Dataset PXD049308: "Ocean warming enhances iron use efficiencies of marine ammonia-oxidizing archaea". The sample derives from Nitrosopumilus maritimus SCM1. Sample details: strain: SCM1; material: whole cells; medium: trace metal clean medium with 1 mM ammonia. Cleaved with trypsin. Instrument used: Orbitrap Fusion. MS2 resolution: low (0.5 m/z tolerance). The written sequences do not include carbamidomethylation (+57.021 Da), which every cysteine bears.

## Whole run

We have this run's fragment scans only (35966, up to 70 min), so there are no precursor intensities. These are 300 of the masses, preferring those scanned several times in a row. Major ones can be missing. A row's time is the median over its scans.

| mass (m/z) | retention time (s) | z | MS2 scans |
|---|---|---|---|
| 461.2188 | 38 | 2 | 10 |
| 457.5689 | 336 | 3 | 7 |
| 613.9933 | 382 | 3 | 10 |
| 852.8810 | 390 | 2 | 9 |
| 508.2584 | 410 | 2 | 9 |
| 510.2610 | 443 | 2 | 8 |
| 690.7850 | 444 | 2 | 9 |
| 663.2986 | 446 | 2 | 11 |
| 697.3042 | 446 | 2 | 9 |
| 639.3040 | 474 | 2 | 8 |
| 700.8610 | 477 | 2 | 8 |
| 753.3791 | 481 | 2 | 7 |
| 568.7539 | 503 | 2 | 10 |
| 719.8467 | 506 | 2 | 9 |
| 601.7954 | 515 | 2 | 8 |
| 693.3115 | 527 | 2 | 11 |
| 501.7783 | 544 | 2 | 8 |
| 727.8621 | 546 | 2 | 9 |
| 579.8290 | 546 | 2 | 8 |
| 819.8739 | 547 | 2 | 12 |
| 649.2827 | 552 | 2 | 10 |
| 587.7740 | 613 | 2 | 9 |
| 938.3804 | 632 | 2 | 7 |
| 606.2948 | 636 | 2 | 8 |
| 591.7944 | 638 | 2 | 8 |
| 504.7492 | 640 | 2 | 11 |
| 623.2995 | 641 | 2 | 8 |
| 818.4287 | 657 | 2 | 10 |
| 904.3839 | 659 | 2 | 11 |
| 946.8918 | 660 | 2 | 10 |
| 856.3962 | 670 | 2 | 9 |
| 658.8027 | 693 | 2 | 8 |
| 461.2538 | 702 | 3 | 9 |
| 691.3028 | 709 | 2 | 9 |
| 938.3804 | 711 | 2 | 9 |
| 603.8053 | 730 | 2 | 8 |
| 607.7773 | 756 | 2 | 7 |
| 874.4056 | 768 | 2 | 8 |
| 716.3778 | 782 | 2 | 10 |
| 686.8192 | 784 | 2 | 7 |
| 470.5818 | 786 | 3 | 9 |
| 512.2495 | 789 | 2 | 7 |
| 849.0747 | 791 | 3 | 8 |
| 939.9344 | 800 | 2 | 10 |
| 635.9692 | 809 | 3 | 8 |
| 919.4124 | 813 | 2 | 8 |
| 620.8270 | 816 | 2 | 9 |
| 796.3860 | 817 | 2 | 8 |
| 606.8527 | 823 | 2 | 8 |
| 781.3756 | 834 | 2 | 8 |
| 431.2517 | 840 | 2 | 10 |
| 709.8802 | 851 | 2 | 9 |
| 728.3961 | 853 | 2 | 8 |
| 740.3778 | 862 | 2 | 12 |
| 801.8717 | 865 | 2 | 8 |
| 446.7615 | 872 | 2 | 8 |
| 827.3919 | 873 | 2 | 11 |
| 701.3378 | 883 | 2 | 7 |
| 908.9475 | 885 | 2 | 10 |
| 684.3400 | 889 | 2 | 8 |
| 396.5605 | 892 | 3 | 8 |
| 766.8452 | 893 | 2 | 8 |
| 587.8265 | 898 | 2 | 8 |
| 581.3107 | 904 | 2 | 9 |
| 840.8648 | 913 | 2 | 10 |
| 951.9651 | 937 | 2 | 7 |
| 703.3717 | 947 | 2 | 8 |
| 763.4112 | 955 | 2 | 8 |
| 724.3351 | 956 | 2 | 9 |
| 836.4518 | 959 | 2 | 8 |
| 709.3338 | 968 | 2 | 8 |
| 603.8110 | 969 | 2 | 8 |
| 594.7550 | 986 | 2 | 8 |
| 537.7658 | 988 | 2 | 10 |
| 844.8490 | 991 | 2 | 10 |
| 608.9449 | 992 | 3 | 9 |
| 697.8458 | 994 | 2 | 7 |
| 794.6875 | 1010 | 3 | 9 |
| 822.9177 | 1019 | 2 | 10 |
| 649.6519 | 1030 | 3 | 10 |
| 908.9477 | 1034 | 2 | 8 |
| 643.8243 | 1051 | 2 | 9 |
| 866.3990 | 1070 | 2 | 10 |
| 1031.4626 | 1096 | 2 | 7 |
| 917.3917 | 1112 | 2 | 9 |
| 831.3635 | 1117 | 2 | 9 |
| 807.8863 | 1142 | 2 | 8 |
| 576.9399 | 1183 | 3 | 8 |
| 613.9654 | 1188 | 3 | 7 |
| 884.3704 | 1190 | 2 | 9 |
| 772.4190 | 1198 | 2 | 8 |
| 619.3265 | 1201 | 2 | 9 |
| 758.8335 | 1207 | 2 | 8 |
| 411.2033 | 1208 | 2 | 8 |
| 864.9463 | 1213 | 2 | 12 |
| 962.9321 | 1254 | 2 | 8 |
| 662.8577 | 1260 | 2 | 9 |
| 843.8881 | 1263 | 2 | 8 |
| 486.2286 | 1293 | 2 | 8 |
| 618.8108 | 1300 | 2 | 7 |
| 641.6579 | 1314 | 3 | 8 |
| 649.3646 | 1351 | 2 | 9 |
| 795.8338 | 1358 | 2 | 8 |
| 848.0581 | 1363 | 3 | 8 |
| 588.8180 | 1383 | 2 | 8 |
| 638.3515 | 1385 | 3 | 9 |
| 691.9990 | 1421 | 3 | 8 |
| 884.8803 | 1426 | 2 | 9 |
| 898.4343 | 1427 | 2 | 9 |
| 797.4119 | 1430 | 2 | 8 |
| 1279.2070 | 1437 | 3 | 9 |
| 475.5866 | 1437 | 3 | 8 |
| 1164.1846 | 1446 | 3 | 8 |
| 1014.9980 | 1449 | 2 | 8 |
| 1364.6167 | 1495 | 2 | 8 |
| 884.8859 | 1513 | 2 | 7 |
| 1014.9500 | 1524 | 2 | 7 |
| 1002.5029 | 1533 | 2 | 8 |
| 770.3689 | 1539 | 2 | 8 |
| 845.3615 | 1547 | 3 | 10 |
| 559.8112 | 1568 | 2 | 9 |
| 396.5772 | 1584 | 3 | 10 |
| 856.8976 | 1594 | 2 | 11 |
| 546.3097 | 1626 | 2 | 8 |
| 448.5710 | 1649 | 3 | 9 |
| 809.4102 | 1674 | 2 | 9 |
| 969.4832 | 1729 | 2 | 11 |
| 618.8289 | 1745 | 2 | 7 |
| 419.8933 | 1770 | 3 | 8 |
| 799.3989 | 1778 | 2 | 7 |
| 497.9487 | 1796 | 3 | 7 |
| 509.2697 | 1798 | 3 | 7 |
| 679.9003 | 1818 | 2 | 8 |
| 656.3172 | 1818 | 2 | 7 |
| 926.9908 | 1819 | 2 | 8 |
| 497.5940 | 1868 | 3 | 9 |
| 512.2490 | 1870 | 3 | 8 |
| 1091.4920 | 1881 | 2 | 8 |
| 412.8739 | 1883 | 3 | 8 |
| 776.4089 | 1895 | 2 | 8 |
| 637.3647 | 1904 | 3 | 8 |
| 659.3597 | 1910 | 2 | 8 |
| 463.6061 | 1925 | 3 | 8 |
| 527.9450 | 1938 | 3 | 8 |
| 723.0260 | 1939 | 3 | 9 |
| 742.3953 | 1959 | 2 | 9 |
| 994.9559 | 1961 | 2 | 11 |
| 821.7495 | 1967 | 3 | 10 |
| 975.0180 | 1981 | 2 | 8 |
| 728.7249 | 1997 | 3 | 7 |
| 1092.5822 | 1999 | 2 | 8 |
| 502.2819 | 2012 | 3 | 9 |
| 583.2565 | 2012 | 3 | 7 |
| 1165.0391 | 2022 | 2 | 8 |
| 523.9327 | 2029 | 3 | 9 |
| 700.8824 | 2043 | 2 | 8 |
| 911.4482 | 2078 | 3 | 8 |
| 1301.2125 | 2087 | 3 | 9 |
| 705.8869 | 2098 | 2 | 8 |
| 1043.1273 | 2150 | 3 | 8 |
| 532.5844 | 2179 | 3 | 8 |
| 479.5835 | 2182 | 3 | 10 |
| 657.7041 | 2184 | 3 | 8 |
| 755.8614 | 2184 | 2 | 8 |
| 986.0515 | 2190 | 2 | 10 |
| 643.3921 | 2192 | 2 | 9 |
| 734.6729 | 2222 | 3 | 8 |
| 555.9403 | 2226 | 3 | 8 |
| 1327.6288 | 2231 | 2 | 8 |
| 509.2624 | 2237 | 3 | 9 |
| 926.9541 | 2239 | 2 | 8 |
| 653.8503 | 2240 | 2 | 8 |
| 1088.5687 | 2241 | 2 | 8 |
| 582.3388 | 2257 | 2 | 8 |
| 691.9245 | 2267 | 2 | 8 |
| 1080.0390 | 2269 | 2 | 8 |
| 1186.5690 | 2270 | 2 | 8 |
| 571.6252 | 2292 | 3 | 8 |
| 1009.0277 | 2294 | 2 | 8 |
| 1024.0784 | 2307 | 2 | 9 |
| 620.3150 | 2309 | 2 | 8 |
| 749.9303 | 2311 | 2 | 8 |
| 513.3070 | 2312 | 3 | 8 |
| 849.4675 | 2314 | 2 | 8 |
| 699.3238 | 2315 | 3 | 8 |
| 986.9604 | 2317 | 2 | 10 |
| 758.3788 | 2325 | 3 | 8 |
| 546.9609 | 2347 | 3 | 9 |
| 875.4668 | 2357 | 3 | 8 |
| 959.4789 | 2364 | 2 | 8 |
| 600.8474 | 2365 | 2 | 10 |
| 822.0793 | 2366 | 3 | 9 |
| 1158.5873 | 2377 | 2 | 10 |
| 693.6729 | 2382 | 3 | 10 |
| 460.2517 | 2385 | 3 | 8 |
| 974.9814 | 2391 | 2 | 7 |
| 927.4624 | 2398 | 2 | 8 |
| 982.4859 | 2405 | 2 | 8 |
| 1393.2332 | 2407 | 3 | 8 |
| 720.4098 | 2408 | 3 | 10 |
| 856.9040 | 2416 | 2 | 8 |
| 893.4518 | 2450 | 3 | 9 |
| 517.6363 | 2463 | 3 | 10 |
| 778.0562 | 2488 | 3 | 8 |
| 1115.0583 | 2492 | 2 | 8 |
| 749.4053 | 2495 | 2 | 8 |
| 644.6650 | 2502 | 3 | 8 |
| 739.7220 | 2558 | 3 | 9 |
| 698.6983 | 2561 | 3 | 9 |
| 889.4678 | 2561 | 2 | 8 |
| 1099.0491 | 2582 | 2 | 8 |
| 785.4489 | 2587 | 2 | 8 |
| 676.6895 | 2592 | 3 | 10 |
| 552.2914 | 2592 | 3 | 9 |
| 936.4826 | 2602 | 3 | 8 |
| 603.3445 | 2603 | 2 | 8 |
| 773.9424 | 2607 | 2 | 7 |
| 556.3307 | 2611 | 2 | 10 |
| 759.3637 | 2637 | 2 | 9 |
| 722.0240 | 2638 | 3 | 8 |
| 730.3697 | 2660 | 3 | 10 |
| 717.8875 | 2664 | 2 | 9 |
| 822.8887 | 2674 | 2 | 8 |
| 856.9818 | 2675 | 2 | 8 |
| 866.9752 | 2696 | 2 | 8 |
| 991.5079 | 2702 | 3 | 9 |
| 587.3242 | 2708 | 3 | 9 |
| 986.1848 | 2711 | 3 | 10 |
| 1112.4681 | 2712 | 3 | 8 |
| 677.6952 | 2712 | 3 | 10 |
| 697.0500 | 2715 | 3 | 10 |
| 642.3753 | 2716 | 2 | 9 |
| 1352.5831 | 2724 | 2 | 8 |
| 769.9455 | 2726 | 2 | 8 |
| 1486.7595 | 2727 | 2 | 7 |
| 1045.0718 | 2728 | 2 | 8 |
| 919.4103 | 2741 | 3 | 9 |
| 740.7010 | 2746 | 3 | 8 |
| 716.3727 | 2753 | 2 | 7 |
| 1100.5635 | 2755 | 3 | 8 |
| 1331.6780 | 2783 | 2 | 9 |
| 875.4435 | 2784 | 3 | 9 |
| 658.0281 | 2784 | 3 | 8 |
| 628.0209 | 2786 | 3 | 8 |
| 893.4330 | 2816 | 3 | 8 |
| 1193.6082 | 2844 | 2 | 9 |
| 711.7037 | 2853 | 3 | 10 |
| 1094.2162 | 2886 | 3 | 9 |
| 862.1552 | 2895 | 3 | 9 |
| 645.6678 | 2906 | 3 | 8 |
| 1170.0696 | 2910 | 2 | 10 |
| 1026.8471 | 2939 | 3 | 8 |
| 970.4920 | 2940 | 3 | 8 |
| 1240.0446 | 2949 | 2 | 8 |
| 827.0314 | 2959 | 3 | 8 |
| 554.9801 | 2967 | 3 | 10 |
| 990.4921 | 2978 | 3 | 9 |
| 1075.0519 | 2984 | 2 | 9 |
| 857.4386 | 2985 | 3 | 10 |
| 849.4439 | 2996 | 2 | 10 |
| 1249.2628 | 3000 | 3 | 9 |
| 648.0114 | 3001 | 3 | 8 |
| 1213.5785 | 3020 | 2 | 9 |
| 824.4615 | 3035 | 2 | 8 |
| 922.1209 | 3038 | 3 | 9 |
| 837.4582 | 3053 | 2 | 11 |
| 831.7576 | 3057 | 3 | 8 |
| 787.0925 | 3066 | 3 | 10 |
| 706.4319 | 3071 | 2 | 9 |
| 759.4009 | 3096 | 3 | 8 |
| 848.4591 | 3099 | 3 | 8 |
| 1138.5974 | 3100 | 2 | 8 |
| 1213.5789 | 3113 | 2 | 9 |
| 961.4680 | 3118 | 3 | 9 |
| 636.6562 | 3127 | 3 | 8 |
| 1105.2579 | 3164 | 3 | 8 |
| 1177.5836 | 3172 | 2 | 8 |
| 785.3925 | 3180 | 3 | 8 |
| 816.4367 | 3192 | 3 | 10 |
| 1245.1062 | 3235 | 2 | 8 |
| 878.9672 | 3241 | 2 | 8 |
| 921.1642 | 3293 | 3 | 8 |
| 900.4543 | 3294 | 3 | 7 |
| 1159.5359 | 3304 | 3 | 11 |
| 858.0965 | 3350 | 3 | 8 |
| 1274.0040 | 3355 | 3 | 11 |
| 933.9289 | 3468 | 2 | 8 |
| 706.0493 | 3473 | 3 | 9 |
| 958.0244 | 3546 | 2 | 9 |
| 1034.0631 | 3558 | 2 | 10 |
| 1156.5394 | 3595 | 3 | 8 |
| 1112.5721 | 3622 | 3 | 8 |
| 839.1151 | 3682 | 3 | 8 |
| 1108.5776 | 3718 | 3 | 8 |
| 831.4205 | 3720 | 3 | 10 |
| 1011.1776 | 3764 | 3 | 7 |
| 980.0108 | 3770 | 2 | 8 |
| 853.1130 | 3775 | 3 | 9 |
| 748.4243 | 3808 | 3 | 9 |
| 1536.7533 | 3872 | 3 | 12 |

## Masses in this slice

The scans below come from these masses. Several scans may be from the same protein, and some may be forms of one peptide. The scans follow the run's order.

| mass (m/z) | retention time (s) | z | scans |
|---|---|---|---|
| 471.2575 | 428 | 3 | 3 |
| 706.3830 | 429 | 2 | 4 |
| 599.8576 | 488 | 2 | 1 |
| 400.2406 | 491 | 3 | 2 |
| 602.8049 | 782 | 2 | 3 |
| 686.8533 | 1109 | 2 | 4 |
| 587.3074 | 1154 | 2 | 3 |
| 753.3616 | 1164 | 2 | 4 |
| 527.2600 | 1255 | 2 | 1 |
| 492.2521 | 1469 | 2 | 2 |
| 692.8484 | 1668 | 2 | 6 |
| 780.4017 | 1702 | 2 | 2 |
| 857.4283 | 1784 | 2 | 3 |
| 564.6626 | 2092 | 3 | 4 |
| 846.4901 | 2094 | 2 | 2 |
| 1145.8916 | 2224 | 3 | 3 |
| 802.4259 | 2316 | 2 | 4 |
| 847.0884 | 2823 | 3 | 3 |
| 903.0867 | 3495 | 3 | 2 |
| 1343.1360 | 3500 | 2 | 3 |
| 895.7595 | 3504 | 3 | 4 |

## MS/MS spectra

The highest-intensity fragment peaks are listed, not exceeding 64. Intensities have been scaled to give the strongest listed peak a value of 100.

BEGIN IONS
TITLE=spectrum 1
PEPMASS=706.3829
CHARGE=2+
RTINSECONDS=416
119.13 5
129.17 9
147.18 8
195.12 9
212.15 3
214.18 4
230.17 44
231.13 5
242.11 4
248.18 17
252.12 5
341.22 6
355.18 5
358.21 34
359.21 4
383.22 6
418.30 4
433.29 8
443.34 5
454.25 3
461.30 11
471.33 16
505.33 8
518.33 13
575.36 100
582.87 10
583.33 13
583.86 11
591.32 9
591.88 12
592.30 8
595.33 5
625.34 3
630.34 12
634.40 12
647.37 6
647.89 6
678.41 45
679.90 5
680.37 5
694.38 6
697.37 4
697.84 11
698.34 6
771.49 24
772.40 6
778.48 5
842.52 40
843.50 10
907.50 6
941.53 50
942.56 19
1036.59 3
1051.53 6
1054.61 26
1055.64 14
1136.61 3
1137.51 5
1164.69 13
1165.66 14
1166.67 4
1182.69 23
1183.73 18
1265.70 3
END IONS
Identified fragments: y9 (941.53) | b2 (230.17) | y8 (842.52) | b3 (358.21) | y10 (1054.61) | y7 (771.49) | y11 (1182.69) | y9 13C (942.56) | y11 13C (1183.73) | y2 (248.18) | b4 (471.33) | y11-NH3 (1165.66) | y10 13C (1055.64) | b11 (1164.69) | y11 2+ (591.88) | y6 (634.40) | y8 13C (843.50) | b11 2+ or y11-H2O 2+ (582.87) | y1-H2O (129.17) | y1 (147.18) | y5 (505.33) | b3-NH3 (341.22) | y7 13C (772.40) | b10 (1051.53) | b8 (907.50) | a4 (443.34) | b7 (778.48) | b3 13C (359.21) | y4 (418.30) | precursor-H2O 2+ (697.37) | y11-NH3 13C (1166.67) | b12 (1265.70) | b2-H2O (212.15) | a11 (1136.61) | b4-NH3 (454.25) | y10-H2O (1036.59)
Likeliest peptide: TQQIVAHESGITK
Confidence: 0.99
Source protein: Methylmalonyl-CoA mutase, large subunit (Nmar_0954, A9A2D9)

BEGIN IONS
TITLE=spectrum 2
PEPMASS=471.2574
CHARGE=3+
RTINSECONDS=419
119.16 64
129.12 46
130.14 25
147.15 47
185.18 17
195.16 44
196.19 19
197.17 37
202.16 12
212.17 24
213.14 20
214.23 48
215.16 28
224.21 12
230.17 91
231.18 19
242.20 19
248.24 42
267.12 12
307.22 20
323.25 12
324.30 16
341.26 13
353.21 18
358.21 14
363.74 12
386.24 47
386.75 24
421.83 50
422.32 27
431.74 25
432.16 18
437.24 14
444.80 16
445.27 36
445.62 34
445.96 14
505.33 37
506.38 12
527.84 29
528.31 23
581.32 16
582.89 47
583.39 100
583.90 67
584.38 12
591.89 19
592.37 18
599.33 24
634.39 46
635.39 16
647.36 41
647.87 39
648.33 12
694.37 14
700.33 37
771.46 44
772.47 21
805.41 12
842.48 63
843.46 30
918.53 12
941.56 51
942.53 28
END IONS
The same neutral mass as scan 1, at another charge and at about the same time. The peaks in common include that scan's y1, y2, y5, y6, y7, y8, y9 and y11 2+.
Identified fragments: b2 (230.17) | y8 (842.48) | y9 (941.56) | y8 2+ (421.83) | y7 2+ (386.24) | b11 2+ (582.89) | y1 (147.15) | y1-H2O (129.12) | y6 (634.39) | y7 (771.46) | y2 (248.24) | y5 (505.33) | y8 13C (843.46) | y10 2+ (527.84) | y9 13C (942.53) | b2-H2O (212.17) | y7 13C (772.47) | y11 2+ (591.89) | y6 13C (635.39) | b3 (358.21) | a2 (202.16) | y5 13C (506.38)
Likeliest peptide: TQQIVAHESGITK
Confidence: 0.99
Source protein: Methylmalonyl-CoA mutase, large subunit (Nmar_0954, A9A2D9)

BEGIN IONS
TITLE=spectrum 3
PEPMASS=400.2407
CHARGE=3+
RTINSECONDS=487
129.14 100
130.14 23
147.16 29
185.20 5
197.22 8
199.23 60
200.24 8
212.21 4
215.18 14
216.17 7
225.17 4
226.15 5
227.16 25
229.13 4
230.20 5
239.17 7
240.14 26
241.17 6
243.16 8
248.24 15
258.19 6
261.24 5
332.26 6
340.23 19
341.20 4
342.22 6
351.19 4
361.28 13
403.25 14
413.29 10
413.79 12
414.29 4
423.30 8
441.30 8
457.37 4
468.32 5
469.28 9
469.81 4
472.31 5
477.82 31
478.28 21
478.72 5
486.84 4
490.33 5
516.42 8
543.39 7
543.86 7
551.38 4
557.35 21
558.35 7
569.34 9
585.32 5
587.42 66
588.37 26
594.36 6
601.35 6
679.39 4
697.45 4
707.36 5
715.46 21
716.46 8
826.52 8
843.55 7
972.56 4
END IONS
Identified fragments: y1-H2O (129.14) | y5 (587.42) | a2 (199.23) | y8-H2O 2+ (477.82) | y1 (147.16) | y5 13C (588.37) | b2 (227.16) | y6 (715.46) | y2 (248.24) | y3 (361.28) | y7-H2O 2+ (413.29) | y5-H2O (569.34) | y6 13C (716.46) | y7-NH3 (826.52) | y9 2+ (543.39) | y7 (843.55) | b5-H2O (594.36) | y2-H2O (230.20) | y4 (490.33) | y4-H2O (472.31) | y8 2+ (486.84) | y6-H2O (697.45) | y8 (972.56)
Likeliest peptide: LIEQKPELTK
Confidence: 0.99
Source protein: Nucleic acid binding OB-fold tRNA/helicase-type (Nmar_0089, A9A128)

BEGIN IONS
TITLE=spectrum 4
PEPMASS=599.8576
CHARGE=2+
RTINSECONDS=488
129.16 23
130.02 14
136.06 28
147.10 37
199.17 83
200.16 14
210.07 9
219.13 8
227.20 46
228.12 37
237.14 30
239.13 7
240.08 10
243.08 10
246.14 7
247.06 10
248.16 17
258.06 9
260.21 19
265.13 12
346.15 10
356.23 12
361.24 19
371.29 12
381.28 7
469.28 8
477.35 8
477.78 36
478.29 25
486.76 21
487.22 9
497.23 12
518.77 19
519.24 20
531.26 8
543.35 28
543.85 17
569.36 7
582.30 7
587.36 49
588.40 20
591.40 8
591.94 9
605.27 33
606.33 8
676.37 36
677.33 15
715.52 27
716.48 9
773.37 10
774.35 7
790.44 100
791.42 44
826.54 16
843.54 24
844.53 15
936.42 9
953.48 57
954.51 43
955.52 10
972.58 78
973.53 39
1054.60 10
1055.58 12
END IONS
The same neutral mass as scan 3, at another charge and at about the same time. Shared peaks include that scan's y2, y3, y5, y6, y7, y8, y8 2+ and y9 2+.
Identified fragments: a2 (199.17) | y8 (972.58) | y5 (587.36) | b2 (227.20) | y8 13C (973.53) | y1 (147.10) | y9 2+ (543.35) | y6 (715.52) | y7 (843.54) | y1-H2O (129.16) | y8 2+ (486.76) | y5 13C (588.40) | y3 (361.24) | y2 (248.16) | y7 13C (844.53) | b3 (356.23) | y6 13C (716.48) | y5-H2O (569.36)
Likeliest peptide: LIEQKPELTK
Confidence: 0.99
Source protein: Nucleic acid binding OB-fold tRNA/helicase-type (Nmar_0089, A9A128)

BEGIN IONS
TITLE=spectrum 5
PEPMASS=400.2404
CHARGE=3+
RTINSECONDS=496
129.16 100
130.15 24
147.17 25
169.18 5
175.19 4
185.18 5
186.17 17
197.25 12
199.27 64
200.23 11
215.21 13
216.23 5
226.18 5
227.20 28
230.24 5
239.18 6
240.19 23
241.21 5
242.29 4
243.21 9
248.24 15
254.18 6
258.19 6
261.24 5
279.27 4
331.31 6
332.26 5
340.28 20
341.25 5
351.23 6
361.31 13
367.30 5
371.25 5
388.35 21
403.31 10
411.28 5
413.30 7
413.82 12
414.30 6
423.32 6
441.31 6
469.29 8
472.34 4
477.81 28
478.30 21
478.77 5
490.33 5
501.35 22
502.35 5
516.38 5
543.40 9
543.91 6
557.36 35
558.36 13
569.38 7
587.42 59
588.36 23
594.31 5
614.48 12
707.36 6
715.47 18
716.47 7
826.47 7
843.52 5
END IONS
The same precursor as scan 3 and at about the same time. The peaks in common include that scan's y1, y2, y3, y4, y5, y6, y7 and y9 2+.
Identified fragments: y1-H2O (129.16) | a2 (199.27) | y5 (587.42) | b2 (227.20) | y8-H2O 2+ (477.81) | y1 (147.17) | y5 13C (588.36) | y6 (715.47) | y2 (248.24) | y3 (361.31) | y9 2+ (543.40) | y7-NH3 (826.47) | y5-H2O (569.38) | y6 13C (716.47) | y7 (843.52) | y2-H2O (230.24) | y4 (490.33) | y4-H2O (472.34)
Likeliest peptide: LIEQKPELTK
Confidence: 0.99
Source protein: Nucleic acid binding OB-fold tRNA/helicase-type (Nmar_0089, A9A128)

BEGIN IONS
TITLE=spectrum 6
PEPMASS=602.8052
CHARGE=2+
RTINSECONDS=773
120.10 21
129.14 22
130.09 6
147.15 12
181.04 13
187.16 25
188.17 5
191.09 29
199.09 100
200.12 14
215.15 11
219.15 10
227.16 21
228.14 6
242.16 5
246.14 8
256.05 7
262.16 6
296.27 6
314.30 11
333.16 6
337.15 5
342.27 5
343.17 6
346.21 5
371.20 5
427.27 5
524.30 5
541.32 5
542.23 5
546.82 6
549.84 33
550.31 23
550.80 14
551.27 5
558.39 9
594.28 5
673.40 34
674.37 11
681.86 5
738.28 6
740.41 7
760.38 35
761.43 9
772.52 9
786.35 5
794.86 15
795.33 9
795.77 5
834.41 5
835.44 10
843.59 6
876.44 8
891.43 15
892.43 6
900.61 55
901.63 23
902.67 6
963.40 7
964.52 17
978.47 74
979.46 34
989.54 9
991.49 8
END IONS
Identified fragments: a2 (199.09) | y9 (978.47) | y7 (760.38) | y6 (673.40) | y9 13C (979.46) | b2 (227.16) | y8 (891.43) | b3 (314.30) | y6 13C (674.37) | y2-NH3 (215.15) | y5-H2O (558.39) | y7 13C (761.43) | b3-H2O (296.27) | y8 13C (892.43) | b4-H2O (427.27) | y3 (346.21) | y6 2+ (337.15)
Likeliest peptide: ILSMSPTENGR
Confidence: 0.99
Source protein: Nucleic acid binding OB-fold tRNA/helicase-type (Nmar_0089, A9A128)

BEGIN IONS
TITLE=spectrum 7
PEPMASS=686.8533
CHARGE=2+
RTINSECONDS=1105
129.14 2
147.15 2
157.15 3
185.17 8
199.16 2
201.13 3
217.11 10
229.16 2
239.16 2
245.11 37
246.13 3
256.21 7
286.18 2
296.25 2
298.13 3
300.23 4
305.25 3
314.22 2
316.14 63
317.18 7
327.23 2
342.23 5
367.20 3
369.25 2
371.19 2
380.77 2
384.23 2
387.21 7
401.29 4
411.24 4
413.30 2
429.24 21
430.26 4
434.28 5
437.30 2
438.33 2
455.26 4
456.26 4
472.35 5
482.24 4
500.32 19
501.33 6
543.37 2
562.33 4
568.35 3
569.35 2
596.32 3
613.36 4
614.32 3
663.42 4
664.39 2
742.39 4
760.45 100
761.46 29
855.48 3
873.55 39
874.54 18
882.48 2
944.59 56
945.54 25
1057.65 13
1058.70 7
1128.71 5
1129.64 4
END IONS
Identified fragments: y7 (760.45) | b3 (316.14) | y9 (944.59) | y8 (873.55) | b2 (245.11) | y7 13C (761.46) | y9 13C (945.54) | b4 (429.24) | b5 (500.32) | y8 13C (874.54) | y10 (1057.65) | a2 (217.11) | y10 13C (1058.70) | b5 13C (501.33) | a5 (472.35) | y4 (434.28) | y11 (1128.71) | y5 (562.33) | y7-H2O (742.39) | a4 (401.29) | b4 13C (430.26) | b5-H2O (482.24) | b4-H2O (411.24) | y6 (663.42) | b6 (613.36) | b3-H2O (298.13) | y2-NH3 (201.13) | y3 (305.25) | y8-H2O (855.48) | y8 2+ (437.30) | y1 (147.15) | y1-H2O (129.14) | y6 13C (664.39)
Likeliest peptide: DEALALPTQESAK
Confidence: 0.99
Source protein: Methylmalonyl-CoA mutase, large subunit (Nmar_0954, A9A2D9)

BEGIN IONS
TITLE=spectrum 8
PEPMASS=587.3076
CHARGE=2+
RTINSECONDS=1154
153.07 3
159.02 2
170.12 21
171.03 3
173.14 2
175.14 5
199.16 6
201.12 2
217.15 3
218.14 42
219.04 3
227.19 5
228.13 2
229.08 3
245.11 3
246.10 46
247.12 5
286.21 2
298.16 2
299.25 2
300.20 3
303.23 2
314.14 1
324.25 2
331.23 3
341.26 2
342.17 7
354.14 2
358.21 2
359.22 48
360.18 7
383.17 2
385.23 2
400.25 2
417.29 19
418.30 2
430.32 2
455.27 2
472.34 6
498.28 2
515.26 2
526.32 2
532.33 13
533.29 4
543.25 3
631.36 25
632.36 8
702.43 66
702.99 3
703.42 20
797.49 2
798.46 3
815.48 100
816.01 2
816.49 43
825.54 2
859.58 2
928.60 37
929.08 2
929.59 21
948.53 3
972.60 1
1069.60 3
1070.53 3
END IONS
Identified fragments: y7 (815.48) | y6 (702.43) | b3 (359.22) | b2 (246.10) | a2 (218.14) | y8 (928.60) | y5 (631.36) | y3 (417.29) | y4 (532.33) | y5 13C (632.36) | b3 13C (360.18) | b3-NH3 (342.17) | b4 (472.34) | y1 (175.14) | y4 13C (533.29) | y7-NH3 (798.46) | b5 (543.25) | b2-NH3 (229.08) | a3 (331.23) | y2 (303.23) | b3-H2O (341.26) | y3-NH3 (400.25) | y2-NH3 (286.21) | y7-H2O (797.49) | b4-NH3 (455.27) | y3 13C (418.30)
Likeliest peptide: NMILAVDNQR
Confidence: 0.99
Source protein: Nucleic acid binding OB-fold tRNA/helicase-type (Nmar_0089, A9A128)

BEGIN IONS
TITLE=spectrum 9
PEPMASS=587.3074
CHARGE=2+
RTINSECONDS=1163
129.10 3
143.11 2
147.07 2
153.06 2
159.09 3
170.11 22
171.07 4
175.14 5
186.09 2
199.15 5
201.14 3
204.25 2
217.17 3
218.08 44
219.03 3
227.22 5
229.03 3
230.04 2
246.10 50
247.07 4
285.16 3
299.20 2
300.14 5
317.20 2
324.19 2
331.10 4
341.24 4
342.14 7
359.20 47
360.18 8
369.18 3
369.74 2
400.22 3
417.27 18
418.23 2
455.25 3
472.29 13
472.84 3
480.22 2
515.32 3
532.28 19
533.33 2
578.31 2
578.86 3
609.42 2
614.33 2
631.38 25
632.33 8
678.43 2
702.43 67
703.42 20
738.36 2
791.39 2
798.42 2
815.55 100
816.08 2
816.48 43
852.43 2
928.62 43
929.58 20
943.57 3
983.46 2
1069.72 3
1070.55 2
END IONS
The same precursor as scan 8 and at about the same time. Shared peaks include scan 8's b4, y1, y3, y4, y5, y6, y7 and y8.
Identified fragments: y7 (815.55) | y6 (702.43) | b2 (246.10) | b3 (359.20) | a2 (218.08) | y8 (928.62) | y5 (631.38) | y8 13C (929.58) | y6 13C (703.42) | y4 (532.28) | y3 (417.27) | b4 (472.29) | y5 13C (632.33) | b3 13C (360.18) | b3-NH3 (342.14) | y1 (175.14) | b3-H2O (341.24) | y2-H2O (285.16) | b4-NH3 (455.25) | y3-NH3 (400.22) | b2-NH3 (229.03) | y7-NH3 (798.42) | y4 13C (533.33) | precursor-H2O 2+ (578.31) | y3 13C (418.23)
Likeliest peptide: NMILAVDNQR
Confidence: 0.99
Source protein: Nucleic acid binding OB-fold tRNA/helicase-type (Nmar_0089, A9A128)

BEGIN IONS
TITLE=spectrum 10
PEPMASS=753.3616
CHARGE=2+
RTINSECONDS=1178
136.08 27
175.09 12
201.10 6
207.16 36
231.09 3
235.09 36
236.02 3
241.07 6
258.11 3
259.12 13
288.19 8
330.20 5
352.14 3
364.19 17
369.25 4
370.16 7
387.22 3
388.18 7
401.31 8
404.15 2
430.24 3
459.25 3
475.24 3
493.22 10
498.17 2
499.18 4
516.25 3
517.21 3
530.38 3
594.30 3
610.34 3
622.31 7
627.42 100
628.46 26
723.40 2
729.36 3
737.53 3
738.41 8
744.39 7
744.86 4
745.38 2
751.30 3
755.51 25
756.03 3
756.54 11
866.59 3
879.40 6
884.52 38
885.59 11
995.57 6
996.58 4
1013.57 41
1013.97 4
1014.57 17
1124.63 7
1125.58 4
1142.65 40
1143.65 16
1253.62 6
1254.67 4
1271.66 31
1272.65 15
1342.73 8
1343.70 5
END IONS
Identified fragments: y5 (627.42) | y8 (1013.57) | y9 (1142.65) | y7 (884.52) | b2 (235.09) | a2 (207.16) | y10 (1271.66) | y5 13C (628.46) | y6 (755.51) | b3 (364.19) | y9 13C (1143.65) | y10 13C (1272.65) | y1 (175.09) | y7 13C (885.59) | b4 (493.22) | y6-NH3 (738.41) | y3 (401.31) | y11 (1342.73) | y2 (288.19) | y9-H2O (1124.63) | precursor-H2O 2+ (744.39) | b5 (622.31) | y10-H2O (1253.62) | y8-H2O (995.57) | b7 (879.40) | y11 13C (1343.70) | y5-NH3 (610.34) | a5 (594.30) | b6 (751.30) | b4-H2O (475.24) | y6-H2O (737.53) | y4 (530.38) | y7-H2O (866.59) | a6 (723.40)
Likeliest peptide: YAEEEEQPELLR
Confidence: 0.99
Source protein: Methylmalonyl-CoA mutase, large subunit (Nmar_0954, A9A2D9)

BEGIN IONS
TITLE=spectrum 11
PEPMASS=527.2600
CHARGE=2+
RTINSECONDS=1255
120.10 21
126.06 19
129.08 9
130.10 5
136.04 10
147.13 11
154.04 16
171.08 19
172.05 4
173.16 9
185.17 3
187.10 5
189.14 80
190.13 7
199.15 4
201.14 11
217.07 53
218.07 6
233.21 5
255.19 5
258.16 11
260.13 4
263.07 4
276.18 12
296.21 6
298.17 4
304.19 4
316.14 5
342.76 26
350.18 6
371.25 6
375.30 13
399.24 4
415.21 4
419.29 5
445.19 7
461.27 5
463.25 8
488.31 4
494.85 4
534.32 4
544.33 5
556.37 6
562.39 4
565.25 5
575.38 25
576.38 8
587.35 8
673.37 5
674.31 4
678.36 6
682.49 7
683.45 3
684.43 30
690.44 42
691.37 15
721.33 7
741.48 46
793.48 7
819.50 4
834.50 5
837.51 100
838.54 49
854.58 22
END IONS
Identified fragments: y7 (837.51) | a2 (189.14) | b2 (217.07) | y7 13C (838.54) | y6 (690.44) | y5 (575.38) | imm(F) (120.10) | y6 13C (691.37) | y3 (375.30) | y2 (276.18) | y1 (147.13) | y2-H2O (258.16) | y1-H2O (129.08) | y5 13C (576.38) | y6-NH3 (673.37) | y7 2+ (419.29) | b4-H2O (461.27) | y4 (488.31) | y7-H2O (819.50) | b2-H2O (199.15)
Likeliest peptide: SEFDSLVEK
Confidence: 0.99
Source protein: Nucleic acid binding OB-fold tRNA/helicase-type (Nmar_0089, A9A128)

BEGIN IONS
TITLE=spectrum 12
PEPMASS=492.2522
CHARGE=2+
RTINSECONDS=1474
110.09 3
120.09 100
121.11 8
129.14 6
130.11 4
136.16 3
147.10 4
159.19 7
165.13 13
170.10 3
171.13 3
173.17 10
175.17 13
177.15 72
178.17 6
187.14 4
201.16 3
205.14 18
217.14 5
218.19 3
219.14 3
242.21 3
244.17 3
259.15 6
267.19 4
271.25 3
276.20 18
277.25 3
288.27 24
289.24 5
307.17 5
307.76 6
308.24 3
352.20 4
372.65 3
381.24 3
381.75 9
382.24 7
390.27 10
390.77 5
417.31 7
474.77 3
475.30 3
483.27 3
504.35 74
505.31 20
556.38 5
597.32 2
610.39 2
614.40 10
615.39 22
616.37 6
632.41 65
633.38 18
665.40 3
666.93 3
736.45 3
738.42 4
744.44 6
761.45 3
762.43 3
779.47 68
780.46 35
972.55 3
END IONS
Identified fragments: imm(F) (120.09) | y4 (504.35) | a2 (177.15) | y6 (779.47) | y5 (632.41) | y6 13C (780.46) | y2 (288.27) | y5-NH3 (615.39) | y4 13C (505.31) | b2 (205.14) | y5 13C (633.38) | y1 (175.17) | y6 2+ (390.27) | y5-H2O (614.40) | y3 (417.31) | y5-NH3 13C (616.37) | b3 (352.20) | b2-H2O (187.14) | y2-NH3 (271.25) | y6-NH3 (762.43) | precursor-H2O 2+ (483.27) | y6-H2O (761.45)
Likeliest peptide: GFFQSEIR
Confidence: 0.99
Source protein: Methylmalonyl-CoA mutase, large subunit (Nmar_0954, A9A2D9)

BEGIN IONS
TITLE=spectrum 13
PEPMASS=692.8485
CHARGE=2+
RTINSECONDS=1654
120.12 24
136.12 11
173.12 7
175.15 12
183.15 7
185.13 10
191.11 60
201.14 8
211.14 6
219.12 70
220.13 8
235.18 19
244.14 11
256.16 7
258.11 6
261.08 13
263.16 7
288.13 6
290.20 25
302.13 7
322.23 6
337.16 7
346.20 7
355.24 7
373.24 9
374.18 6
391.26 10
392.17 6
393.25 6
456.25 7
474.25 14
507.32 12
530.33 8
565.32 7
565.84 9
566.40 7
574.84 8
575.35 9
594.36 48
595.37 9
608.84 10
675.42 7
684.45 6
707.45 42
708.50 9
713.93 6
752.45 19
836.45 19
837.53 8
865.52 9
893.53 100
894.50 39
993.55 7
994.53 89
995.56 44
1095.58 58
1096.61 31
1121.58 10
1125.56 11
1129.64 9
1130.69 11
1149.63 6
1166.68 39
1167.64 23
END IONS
Identified fragments: y8 (893.53) | y9 (994.53) | b2 (219.12) | a2 (191.11) | y10 (1095.58) | y5 (594.36) | y9 13C (995.56) | y6 (707.45) | y8 13C (894.50) | y11 (1166.68) | y10 13C (1096.61) | b3 (290.20) | imm(F) (120.12) | y11 13C (1167.64) | y7 (836.45) | b5-H2O (474.25) | y1 (175.15) | y4 (507.32) | b4 (391.26) | y5 13C (595.37) | b4-H2O (373.24) | y6 13C (708.50) | y11-H2O 2+ (574.84) | y7 13C (837.53) | b2-H2O (201.14) | y11-NH3 (1149.63) | y3 (393.25) | y2 (322.23)
Likeliest peptide: AFATTGEISNAFR
Confidence: 0.99
Source protein: Methylmalonyl-CoA mutase, large subunit (Nmar_0954, A9A2D9)

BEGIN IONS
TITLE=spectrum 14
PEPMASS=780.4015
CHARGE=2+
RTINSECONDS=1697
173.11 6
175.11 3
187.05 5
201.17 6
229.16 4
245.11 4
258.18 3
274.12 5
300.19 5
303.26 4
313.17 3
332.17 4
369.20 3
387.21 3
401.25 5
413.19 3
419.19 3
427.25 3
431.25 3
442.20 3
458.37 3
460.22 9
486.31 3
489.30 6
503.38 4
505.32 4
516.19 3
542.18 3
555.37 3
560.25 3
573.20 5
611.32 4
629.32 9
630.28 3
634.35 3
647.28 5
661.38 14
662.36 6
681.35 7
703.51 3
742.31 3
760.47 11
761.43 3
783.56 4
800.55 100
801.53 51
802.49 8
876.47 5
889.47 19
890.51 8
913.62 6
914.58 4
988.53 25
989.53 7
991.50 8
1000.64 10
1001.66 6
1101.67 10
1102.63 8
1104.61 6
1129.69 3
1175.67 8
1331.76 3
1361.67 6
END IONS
Identified fragments: y7 (800.55) | y7 13C (801.53) | b7 (760.47) | y9 (1000.64) | b6-H2O (629.32) | a2 (201.17) | y8 (913.62) | y9 13C (1001.66) | b6 (647.28) | y4 (503.38) | b2 (229.16) | y7-NH3 (783.56) | y8 13C (914.58) | y1 (175.11) | b4 (431.25) | b7 13C (761.43) | y10 (1129.69) | b5 (560.25) | b4-H2O (413.19) | y6 (703.51) | b7-H2O (742.31) | b6-H2O 13C (630.28) | y12 (1331.76) | y4-NH3 (486.31) | b5-H2O (542.18)
Likeliest peptide: LDSDESIPSLSQIR
Confidence: 0.99
Source protein: Nucleic acid binding OB-fold tRNA/helicase-type (Nmar_0089, A9A128)

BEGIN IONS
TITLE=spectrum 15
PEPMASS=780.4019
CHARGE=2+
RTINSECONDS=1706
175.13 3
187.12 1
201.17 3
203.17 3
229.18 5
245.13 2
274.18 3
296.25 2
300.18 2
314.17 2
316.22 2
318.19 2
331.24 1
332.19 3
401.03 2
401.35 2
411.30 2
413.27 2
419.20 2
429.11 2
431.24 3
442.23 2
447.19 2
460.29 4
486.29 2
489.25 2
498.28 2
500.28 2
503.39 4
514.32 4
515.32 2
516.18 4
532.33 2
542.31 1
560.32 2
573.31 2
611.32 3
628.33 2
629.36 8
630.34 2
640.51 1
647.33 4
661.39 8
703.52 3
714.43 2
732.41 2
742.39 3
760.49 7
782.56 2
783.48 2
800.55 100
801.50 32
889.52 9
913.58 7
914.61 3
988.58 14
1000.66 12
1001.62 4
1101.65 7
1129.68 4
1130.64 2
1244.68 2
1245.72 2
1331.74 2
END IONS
The same precursor as scan 14 and at about the same time. Recurring here: that scan's y1, y4, y6, y7, y8, y9, y10 and y12.
Identified fragments: y7 (800.55) | y7 13C (801.50) | y9 (1000.66) | b6-H2O (629.36) | y8 (913.58) | b7 (760.49) | b2 (229.18) | b6 (647.33) | y10 (1129.68) | y9 13C (1001.62) | y4 (503.39) | y6 (703.52) | b7-H2O (742.39) | y1 (175.13) | b4 (431.24) | y8 13C (914.61) | a2 (201.17) | y12 (1331.74) | y7 2+ (401.03) | b4-H2O (413.27) | a7 (732.41) | y7-NH3 (783.48) | b5 (560.32) | b6-H2O 13C (630.34) | b3 (316.22) | y7-H2O (782.56) | y10 13C (1130.64) | b5-H2O (542.31)
Likeliest peptide: LDSDESIPSLSQIR
Confidence: 0.99
Source protein: Nucleic acid binding OB-fold tRNA/helicase-type (Nmar_0089, A9A128)

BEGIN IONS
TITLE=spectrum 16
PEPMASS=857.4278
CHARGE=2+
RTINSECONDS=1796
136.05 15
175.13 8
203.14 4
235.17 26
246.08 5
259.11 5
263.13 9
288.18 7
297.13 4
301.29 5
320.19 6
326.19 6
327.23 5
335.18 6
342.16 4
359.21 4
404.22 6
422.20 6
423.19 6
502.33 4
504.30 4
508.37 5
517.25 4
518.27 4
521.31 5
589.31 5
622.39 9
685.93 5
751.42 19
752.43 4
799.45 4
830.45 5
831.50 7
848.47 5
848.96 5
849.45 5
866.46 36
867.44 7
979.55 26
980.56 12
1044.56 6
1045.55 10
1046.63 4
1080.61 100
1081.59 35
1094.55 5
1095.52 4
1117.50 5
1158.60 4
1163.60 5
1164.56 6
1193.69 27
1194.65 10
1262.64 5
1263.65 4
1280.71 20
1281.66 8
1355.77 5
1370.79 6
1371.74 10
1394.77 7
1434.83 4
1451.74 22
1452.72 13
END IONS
Identified fragments: y9 (1080.61) | y7 (866.46) | y9 13C (1081.59) | y10 (1193.69) | a2 (235.17) | y8 (979.55) | y13 (1451.74) | y11 (1280.71) | y6 (751.42) | imm(Y) (136.05) | y13 13C (1452.72) | y8 13C (980.56) | y10 13C (1194.65) | b2 (263.13) | y5 (622.39) | y11 13C (1281.66) | y1 (175.13) | y7 13C (867.44) | b8-NH3 (831.50) | y12 (1394.77) | y3-NH3 (404.22) | b3 (320.19) | b5 (521.31) | y11-H2O (1262.64) | b8-H2O (830.45) | y4 (508.37) | y13-NH3 (1434.83) | y6 13C (752.43) | b5-NH3 (504.30)
Likeliest peptide: VYGNSITLDENSFVR
Confidence: 0.99
Source protein: Nucleic acid binding OB-fold tRNA/helicase-type (Nmar_0089, A9A128)

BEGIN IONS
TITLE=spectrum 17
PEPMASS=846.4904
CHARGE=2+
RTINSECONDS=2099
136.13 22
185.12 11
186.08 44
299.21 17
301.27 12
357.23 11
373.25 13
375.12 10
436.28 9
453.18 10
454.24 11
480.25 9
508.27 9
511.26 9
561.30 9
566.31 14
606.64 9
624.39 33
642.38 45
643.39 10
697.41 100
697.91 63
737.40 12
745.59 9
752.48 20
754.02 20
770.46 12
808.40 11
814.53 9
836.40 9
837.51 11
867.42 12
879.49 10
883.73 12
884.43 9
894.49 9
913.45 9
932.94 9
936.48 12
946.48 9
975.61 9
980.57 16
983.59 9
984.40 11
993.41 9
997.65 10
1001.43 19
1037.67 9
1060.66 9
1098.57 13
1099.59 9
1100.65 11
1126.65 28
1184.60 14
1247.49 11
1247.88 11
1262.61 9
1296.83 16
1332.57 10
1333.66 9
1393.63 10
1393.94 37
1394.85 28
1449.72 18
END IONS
Identified fragments: y13 2+ (697.41) | y6 (642.38) | b2 (186.08) | y13 (1393.94) | y6-H2O (624.39) | y10 (1126.65) | y13 13C (1394.85) | y14 2+ (754.02) | y7-H2O (752.48) | b3 (299.21) | y9-NH3 (980.57) | y12 (1296.83) | b6 (566.31) | y3 (373.25) | y7 (770.46) | precursor-H2O 2+ (837.51) | y6 13C (643.39) | y9 (997.65) | b5 (453.18) | a9 (894.49) | b5-NH3 (436.28)
Likeliest peptide: ANLPGIENLKPGDLIK
Confidence: 0.99
Source protein: Nucleic acid binding OB-fold tRNA/helicase-type (Nmar_0089, A9A128)

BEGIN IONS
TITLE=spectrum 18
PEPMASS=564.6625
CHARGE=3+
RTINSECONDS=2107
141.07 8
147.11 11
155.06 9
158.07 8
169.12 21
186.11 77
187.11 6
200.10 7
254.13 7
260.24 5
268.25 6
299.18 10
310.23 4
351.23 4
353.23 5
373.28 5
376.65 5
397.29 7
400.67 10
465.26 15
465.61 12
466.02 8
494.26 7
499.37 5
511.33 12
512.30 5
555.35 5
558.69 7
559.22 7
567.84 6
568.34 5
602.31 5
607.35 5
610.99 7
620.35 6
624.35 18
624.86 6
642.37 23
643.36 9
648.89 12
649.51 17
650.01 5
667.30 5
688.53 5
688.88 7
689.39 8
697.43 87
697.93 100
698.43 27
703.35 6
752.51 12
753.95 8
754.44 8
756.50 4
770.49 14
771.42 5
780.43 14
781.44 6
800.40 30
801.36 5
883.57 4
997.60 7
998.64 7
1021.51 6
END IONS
Same neutral mass as scan 17, in a different charge state and at about the same time. The peaks in common include scan 17's b2, b3, y3, y6, y7, y9, y13 2+ and y14 2+.
Identified fragments: y13 2+ (697.43) | b2 (186.11) | y6 (642.37) | b2-NH3 (169.12) | y6-H2O (624.35) | y13 3+ (465.26) | y7 (770.49) | y7-H2O (752.51) | y12 2+ (648.89) | y1 (147.11) | b3 (299.18) | y6 13C (643.36) | y14 2+ (754.44) | a2 (158.07) | y9 (997.60) | y11 2+ (620.35) | y9 2+ (499.37) | y7 13C (771.42) | y3 (373.28) | y2 (260.24) | y8 (883.57)
Likeliest peptide: ANLPGIENLKPGDLIK
Confidence: 0.99
Source protein: Nucleic acid binding OB-fold tRNA/helicase-type (Nmar_0089, A9A128)

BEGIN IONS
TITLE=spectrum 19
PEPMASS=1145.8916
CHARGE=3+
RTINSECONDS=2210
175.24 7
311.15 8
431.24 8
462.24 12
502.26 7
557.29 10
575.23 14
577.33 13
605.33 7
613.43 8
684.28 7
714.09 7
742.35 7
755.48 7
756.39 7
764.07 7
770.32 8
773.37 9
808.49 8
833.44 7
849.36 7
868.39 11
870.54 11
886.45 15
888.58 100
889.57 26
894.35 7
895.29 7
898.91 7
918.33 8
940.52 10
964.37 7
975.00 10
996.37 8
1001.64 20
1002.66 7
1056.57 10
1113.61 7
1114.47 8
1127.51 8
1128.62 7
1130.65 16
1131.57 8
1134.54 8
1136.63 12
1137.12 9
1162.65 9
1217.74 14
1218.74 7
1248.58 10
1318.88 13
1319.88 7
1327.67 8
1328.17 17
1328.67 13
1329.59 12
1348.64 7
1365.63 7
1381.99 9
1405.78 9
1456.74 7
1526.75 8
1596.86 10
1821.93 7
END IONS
Identified fragments: y8 (888.58) | y8 13C (889.57) | y9 (1001.64) | y10 (1130.65) | b9 (886.45) | y11 (1217.74) | b6 (575.23) | y5 (577.33) | y12 (1318.88) | y4 (462.24) | y8-H2O (870.54) | b9-H2O (868.39) | b17-H2O (1596.86) | b6-H2O (557.29) | b8 (773.37) | y13 (1405.78) | y10 13C (1131.57) | b4 (431.24) | b11 (1113.61) | b19-H2O 2+ (898.91) | y12 13C (1319.88) | y17 (1821.93) | b8-H2O (755.48) | a2 (175.24) | y9 13C (1002.66)
Likeliest peptide: SDLDGSPTINIGSGSNVEATDSTSEIPTIDTITK
Confidence: 0.90
Source protein: Nucleic acid binding OB-fold tRNA/helicase-type (Nmar_0089, A9A128)

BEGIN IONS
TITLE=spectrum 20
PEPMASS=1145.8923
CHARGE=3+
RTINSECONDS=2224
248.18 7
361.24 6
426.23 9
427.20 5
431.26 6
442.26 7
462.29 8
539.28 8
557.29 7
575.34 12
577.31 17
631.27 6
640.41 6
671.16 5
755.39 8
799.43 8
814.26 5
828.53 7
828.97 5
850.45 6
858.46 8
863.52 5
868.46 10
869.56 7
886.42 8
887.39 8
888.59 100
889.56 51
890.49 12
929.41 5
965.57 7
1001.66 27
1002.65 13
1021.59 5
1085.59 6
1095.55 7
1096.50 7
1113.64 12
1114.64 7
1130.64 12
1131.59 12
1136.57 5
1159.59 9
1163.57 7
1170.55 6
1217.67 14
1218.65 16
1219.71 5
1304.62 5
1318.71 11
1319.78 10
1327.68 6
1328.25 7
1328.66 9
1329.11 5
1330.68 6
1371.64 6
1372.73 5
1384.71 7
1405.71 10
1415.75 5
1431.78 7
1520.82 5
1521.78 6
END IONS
Same precursor as scan 19 and at about the same time. Recurring here: scan 19's y4, y5, y8, y9, y10, y11, y12 and y13.
Identified fragments: y8 (888.59) | y8 13C (889.56) | y9 (1001.66) | y5 (577.31) | y24 2+ (1218.65) | y11 (1217.67) | y9 13C (1002.65) | b6 (575.34) | y10 (1130.64) | b11 or y10-NH3 (1113.64) | y12 (1318.71) | y12 13C (1319.78) | y13 (1405.71) | b9-H2O (868.46) | y4 (462.29) | b8-H2O (755.39) | a9 (858.46) | b9 (886.42) | b15-NH3 (1384.71) | b11-H2O (1095.55) | y2 (248.18) | a11 (1085.59) | y3 (361.24) | b4 (431.26) | y14 13C (1521.78) | b12 (1170.55) | b18-H2O 2+ (863.52) | y14 (1520.82)
Likeliest peptide: SDLDGSPTINIGSGSNVEATDSTSEIPTIDTITK
Confidence: 0.99
Source protein: Nucleic acid binding OB-fold tRNA/helicase-type (Nmar_0089, A9A128)

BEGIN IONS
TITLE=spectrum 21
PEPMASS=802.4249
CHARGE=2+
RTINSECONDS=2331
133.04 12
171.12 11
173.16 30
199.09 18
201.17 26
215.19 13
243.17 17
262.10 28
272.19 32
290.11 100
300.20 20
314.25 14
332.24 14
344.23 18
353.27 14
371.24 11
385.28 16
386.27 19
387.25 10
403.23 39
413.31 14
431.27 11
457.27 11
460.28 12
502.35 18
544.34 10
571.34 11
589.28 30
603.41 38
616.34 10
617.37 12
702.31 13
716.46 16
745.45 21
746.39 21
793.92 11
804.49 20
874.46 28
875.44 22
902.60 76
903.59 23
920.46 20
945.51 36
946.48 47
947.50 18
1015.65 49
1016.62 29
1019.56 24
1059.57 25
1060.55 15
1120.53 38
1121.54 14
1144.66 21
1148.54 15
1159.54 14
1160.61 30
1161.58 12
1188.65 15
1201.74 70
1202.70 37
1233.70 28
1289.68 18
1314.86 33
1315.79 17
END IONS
Identified fragments: b2 (290.11) | y9 (902.60) | y12 (1201.74) | y10 (1015.65) | b3 (403.23) | y6 (603.41) | y12 13C (1202.70) | y13 (1314.86) | b2-H2O (272.19) | b5 (589.28) | y10 13C (1016.62) | a2 (262.10) | y2-NH3 (201.17) | y9 13C (903.59) | y11 (1144.66) | y5 (502.35) | y13 13C (1315.79) | b3-H2O (385.28) | y7 (716.46) | y3 (332.24) | b11 (1159.54) | y3-H2O (314.25) | b6 (702.31) | a1 (133.04) | b4 (460.28) | b5-H2O (571.34)
Likeliest peptide: CELGEIVSITGLNAK
Confidence: 0.99
Source protein: Nucleic acid binding OB-fold tRNA/helicase-type (Nmar_0089, A9A128)

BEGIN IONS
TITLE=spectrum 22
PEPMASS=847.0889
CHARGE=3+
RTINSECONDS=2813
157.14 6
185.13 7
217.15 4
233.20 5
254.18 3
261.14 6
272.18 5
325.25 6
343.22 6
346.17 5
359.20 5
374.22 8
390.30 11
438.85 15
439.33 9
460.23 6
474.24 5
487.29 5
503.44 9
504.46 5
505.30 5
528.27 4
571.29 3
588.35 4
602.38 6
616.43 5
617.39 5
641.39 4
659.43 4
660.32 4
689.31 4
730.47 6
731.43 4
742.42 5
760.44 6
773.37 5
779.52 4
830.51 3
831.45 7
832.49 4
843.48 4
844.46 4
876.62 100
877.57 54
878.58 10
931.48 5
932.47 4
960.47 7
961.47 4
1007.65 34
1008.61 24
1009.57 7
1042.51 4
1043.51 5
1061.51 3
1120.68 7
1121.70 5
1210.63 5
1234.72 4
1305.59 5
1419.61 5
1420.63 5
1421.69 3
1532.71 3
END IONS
Identified fragments: y8 (876.62) | y8 13C (877.57) | y9 (1007.65) | y9 13C (1008.61) | y8 2+ (438.85) | y4 (390.30) | y5 (503.44) | y10 (1120.68) | b9 (831.45) | b10 (960.47) | b2 (185.13) | b6 (602.38) | a2 (157.14) | b4 (343.22) | b4-H2O (325.25) | b8 (760.44) | b8-H2O (742.42) | y10 13C (1121.70) | y6 (616.43) | b5 (474.24) | b14 (1419.61) | b13 (1305.59) | b11-H2O (1043.51) | b14 13C (1420.63) | y7 (779.52) | b10 13C (961.47) | b7 (689.31) | b3-H2O (254.18) | b15 (1532.71) | b11 (1061.51)
Likeliest peptide: ALSAMQSAAETDENLMPYIITAAK
Confidence: 0.99
Source protein: Methylmalonyl-CoA mutase, large subunit (Nmar_0954, A9A2D9)

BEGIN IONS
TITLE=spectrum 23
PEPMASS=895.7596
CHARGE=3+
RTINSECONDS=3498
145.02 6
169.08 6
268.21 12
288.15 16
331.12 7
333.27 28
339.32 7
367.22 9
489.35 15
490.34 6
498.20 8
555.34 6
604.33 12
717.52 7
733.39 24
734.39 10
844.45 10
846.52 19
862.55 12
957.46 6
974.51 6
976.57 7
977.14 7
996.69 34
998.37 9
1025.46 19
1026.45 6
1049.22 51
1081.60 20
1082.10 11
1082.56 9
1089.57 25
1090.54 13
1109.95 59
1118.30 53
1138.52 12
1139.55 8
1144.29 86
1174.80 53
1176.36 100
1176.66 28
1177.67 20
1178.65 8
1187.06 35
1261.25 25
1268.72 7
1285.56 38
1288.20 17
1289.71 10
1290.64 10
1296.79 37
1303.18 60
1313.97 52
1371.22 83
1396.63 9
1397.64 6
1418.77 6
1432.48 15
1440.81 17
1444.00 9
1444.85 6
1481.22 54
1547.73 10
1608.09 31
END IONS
Identified fragments: y10 (1176.66) | y2 (333.27) | b23-H2O 2+ (1261.25) | y9 (1089.57) | y6 (733.39) | y10 13C (1177.67) | y7 (846.52) | b10 (1025.46) | b3 (288.15) | y4 (489.35) | y9 13C (1090.54) | b9 (862.55) | b11 (1138.52) | y5 (604.33) | b9-H2O (844.45) | y11 (1289.71) | y11 13C (1290.64) | y13 (1547.73) | y6 13C (734.39) | b13 (1396.63) | b4-H2O or y6 2+ (367.22) | b11 13C (1139.55) | b5 (498.20) | b18 2+ (977.14) | y4 13C (490.34) | b13 13C (1397.64) | y8 (974.51) | y8-NH3 (957.46) | b6 (555.34) | b10 13C (1026.45) | y12 (1418.77)
Likeliest peptide: TADPLGGSYYLEELSDQIEDGVWK
Confidence: 0.99
Source protein: Methylmalonyl-CoA mutase, large subunit (Nmar_0954, A9A2D9)

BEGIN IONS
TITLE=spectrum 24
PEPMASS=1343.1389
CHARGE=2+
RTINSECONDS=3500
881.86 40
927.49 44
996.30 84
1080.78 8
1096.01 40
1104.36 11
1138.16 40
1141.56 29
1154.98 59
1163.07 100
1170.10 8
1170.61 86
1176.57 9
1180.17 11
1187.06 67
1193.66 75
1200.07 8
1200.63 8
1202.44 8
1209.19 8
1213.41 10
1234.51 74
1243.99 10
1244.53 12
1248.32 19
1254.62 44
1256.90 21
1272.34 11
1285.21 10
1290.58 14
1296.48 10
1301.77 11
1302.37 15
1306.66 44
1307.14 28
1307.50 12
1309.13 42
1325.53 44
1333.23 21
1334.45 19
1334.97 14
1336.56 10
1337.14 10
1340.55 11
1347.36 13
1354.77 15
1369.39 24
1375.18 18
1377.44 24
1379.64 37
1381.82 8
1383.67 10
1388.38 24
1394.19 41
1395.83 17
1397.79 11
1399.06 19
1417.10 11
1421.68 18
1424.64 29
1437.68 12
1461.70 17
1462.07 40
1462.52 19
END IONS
Identified fragments: y10 (1176.57) | y21 2+ (1200.07)
Likeliest peptide: TADPLGGSYYLEELSDQIEDGVWK
Confidence: 0.60
Source protein: Methylmalonyl-CoA mutase, large subunit (Nmar_0954, A9A2D9), if the peptide is right

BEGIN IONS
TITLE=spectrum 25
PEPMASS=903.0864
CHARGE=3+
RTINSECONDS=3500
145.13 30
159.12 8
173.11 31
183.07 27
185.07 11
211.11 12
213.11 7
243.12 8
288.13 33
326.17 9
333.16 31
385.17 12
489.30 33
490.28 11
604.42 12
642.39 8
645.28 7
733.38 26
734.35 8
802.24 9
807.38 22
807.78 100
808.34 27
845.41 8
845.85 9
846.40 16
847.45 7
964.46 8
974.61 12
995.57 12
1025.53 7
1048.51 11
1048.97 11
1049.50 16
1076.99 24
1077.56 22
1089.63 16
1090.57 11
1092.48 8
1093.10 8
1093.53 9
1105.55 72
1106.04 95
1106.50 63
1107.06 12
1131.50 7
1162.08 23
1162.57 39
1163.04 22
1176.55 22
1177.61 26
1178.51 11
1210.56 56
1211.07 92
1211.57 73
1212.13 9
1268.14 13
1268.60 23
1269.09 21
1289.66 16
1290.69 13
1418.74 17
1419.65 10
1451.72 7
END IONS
Compared with scan 23, the neutral mass is about 21.98 Da heavier. The peaks in common include scan 23's y4, y5, y6, y7, y8, y9, y10 and y11.
Identified fragments: y21 2+ (1211.07) | y19 2+ (1105.55) | y4 (489.30) | b3 (288.13) | b2 (173.11) | y2 (333.16) | a2 (145.13) | y6 (733.38) | y18 2+ (1076.99) | y20 2+ (1162.08) | y10 (1176.55) | y12 or b13 (1418.74) | y9 (1089.63) | y11 (1289.66) | y7 (846.40) | y22 2+ (1268.14) | y11 13C (1290.69) | y5 (604.42) | y8 (974.61) | b4 (385.17) | y17 2+ (1048.97) | y9 13C (1090.57) | y4 13C (490.28) | y6 13C (734.35) | b9-NH3 (845.41) | imm(W) (159.12) | y7 13C (847.45) | b10 (1025.53)
Likeliest peptide: TADPLGGSYYLEELSDQIEDGVWK, carrying a sodium ion in place of a proton (+21.982 Da) at an undetermined site
Confidence: 0.90
Source protein: Methylmalonyl-CoA mutase, large subunit (Nmar_0954, A9A2D9)

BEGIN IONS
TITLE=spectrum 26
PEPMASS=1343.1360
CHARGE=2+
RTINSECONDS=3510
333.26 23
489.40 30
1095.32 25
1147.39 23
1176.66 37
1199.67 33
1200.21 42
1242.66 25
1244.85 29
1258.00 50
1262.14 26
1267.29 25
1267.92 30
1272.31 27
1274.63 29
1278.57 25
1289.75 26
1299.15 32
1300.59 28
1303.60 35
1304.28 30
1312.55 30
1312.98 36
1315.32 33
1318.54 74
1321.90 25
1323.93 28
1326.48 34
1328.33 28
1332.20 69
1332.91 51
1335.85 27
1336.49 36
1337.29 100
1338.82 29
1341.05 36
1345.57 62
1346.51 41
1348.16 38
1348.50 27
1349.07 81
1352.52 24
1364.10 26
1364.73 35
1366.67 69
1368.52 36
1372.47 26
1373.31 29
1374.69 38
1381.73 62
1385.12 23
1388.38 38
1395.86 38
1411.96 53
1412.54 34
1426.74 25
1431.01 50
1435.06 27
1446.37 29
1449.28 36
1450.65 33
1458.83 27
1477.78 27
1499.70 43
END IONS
Same neutral mass as scan 23, in a different charge state and at about the same time. The peaks in common include that scan's y2, y4, y10 and y11.
Identified fragments: y10 (1176.66) | y21 2+ (1199.67) | y4 (489.40) | y11 (1289.75) | y2 (333.26)
Likeliest peptide: TADPLGGSYYLEELSDQIEDGVWK
Confidence: 0.90
Source protein: Methylmalonyl-CoA mutase, large subunit (Nmar_0954, A9A2D9)

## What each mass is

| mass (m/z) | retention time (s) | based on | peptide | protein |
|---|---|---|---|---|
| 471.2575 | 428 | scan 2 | TQQIVAHESGITK | Methylmalonyl-CoA mutase, large subunit (A9A2D9) |
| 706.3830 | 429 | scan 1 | TQQIVAHESGITK | Methylmalonyl-CoA mutase, large subunit (A9A2D9) |
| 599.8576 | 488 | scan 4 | LIEQKPELTK | Nucleic acid binding OB-fold tRNA/helicase-type (A9A128) |
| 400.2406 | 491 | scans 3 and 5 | LIEQKPELTK | Nucleic acid binding OB-fold tRNA/helicase-type (A9A128) |
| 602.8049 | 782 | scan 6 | ILSMSPTENGR | Nucleic acid binding OB-fold tRNA/helicase-type (A9A128) |
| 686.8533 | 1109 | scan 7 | DEALALPTQESAK | Methylmalonyl-CoA mutase, large subunit (A9A2D9) |
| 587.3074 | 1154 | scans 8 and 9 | NMILAVDNQR | Nucleic acid binding OB-fold tRNA/helicase-type (A9A128) |
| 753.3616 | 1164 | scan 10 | YAEEEEQPELLR | Methylmalonyl-CoA mutase, large subunit (A9A2D9) |
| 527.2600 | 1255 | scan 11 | SEFDSLVEK | Nucleic acid binding OB-fold tRNA/helicase-type (A9A128) |
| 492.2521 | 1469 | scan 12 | GFFQSEIR | Methylmalonyl-CoA mutase, large subunit (A9A2D9) |
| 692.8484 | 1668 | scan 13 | AFATTGEISNAFR | Methylmalonyl-CoA mutase, large subunit (A9A2D9) |
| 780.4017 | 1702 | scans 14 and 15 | LDSDESIPSLSQIR | Nucleic acid binding OB-fold tRNA/helicase-type (A9A128) |
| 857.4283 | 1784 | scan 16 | VYGNSITLDENSFVR | Nucleic acid binding OB-fold tRNA/helicase-type (A9A128) |
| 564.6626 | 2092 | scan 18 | ANLPGIENLKPGDLIK | Nucleic acid binding OB-fold tRNA/helicase-type (A9A128) |
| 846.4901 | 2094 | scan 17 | ANLPGIENLKPGDLIK | Nucleic acid binding OB-fold tRNA/helicase-type (A9A128) |
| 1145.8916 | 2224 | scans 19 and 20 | SDLDGSPTINIGSGSNVEATDSTSEIPTIDTITK | Nucleic acid binding OB-fold tRNA/helicase-type (A9A128) |
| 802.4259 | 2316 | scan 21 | CELGEIVSITGLNAK | Nucleic acid binding OB-fold tRNA/helicase-type (A9A128) |
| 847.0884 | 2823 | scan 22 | ALSAMQSAAETDENLMPYIITAAK | Methylmalonyl-CoA mutase, large subunit (A9A2D9) |
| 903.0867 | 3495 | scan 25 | TADPLGGSYYLEELSDQIEDGVWK + a sodium ion in place of a proton (+21.982 Da) (site open) | Methylmalonyl-CoA mutase, large subunit (A9A2D9) |
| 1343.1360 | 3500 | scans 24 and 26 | TADPLGGSYYLEELSDQIEDGVWK | Methylmalonyl-CoA mutase, large subunit (A9A2D9) |
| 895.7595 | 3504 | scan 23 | TADPLGGSYYLEELSDQIEDGVWK | Methylmalonyl-CoA mutase, large subunit (A9A2D9) |

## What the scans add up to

- Scans 1, 2, 7, 10, 12, 13, 22, 23, 25 and 26: 7 peptides of Methylmalonyl-CoA mutase, large subunit (Nmar_0954, A9A2D9). These scans cover residues 344-356, 361-397, 415-422, 445-456 and 484-520 of its 532 residues. Scan 24 may belong here too.
- Scans 3, 4, 5, 6, 8, 9, 11, 14, 15, 16, 17, 18, 19, 20 and 21: 9 peptides of Nucleic acid binding OB-fold tRNA/helicase-type (Nmar_0089, A9A128). These scans cover residues 2-20, 123-138, 146-179, 290-310, 338-352, 354-367 and 431-445 of its 466 residues.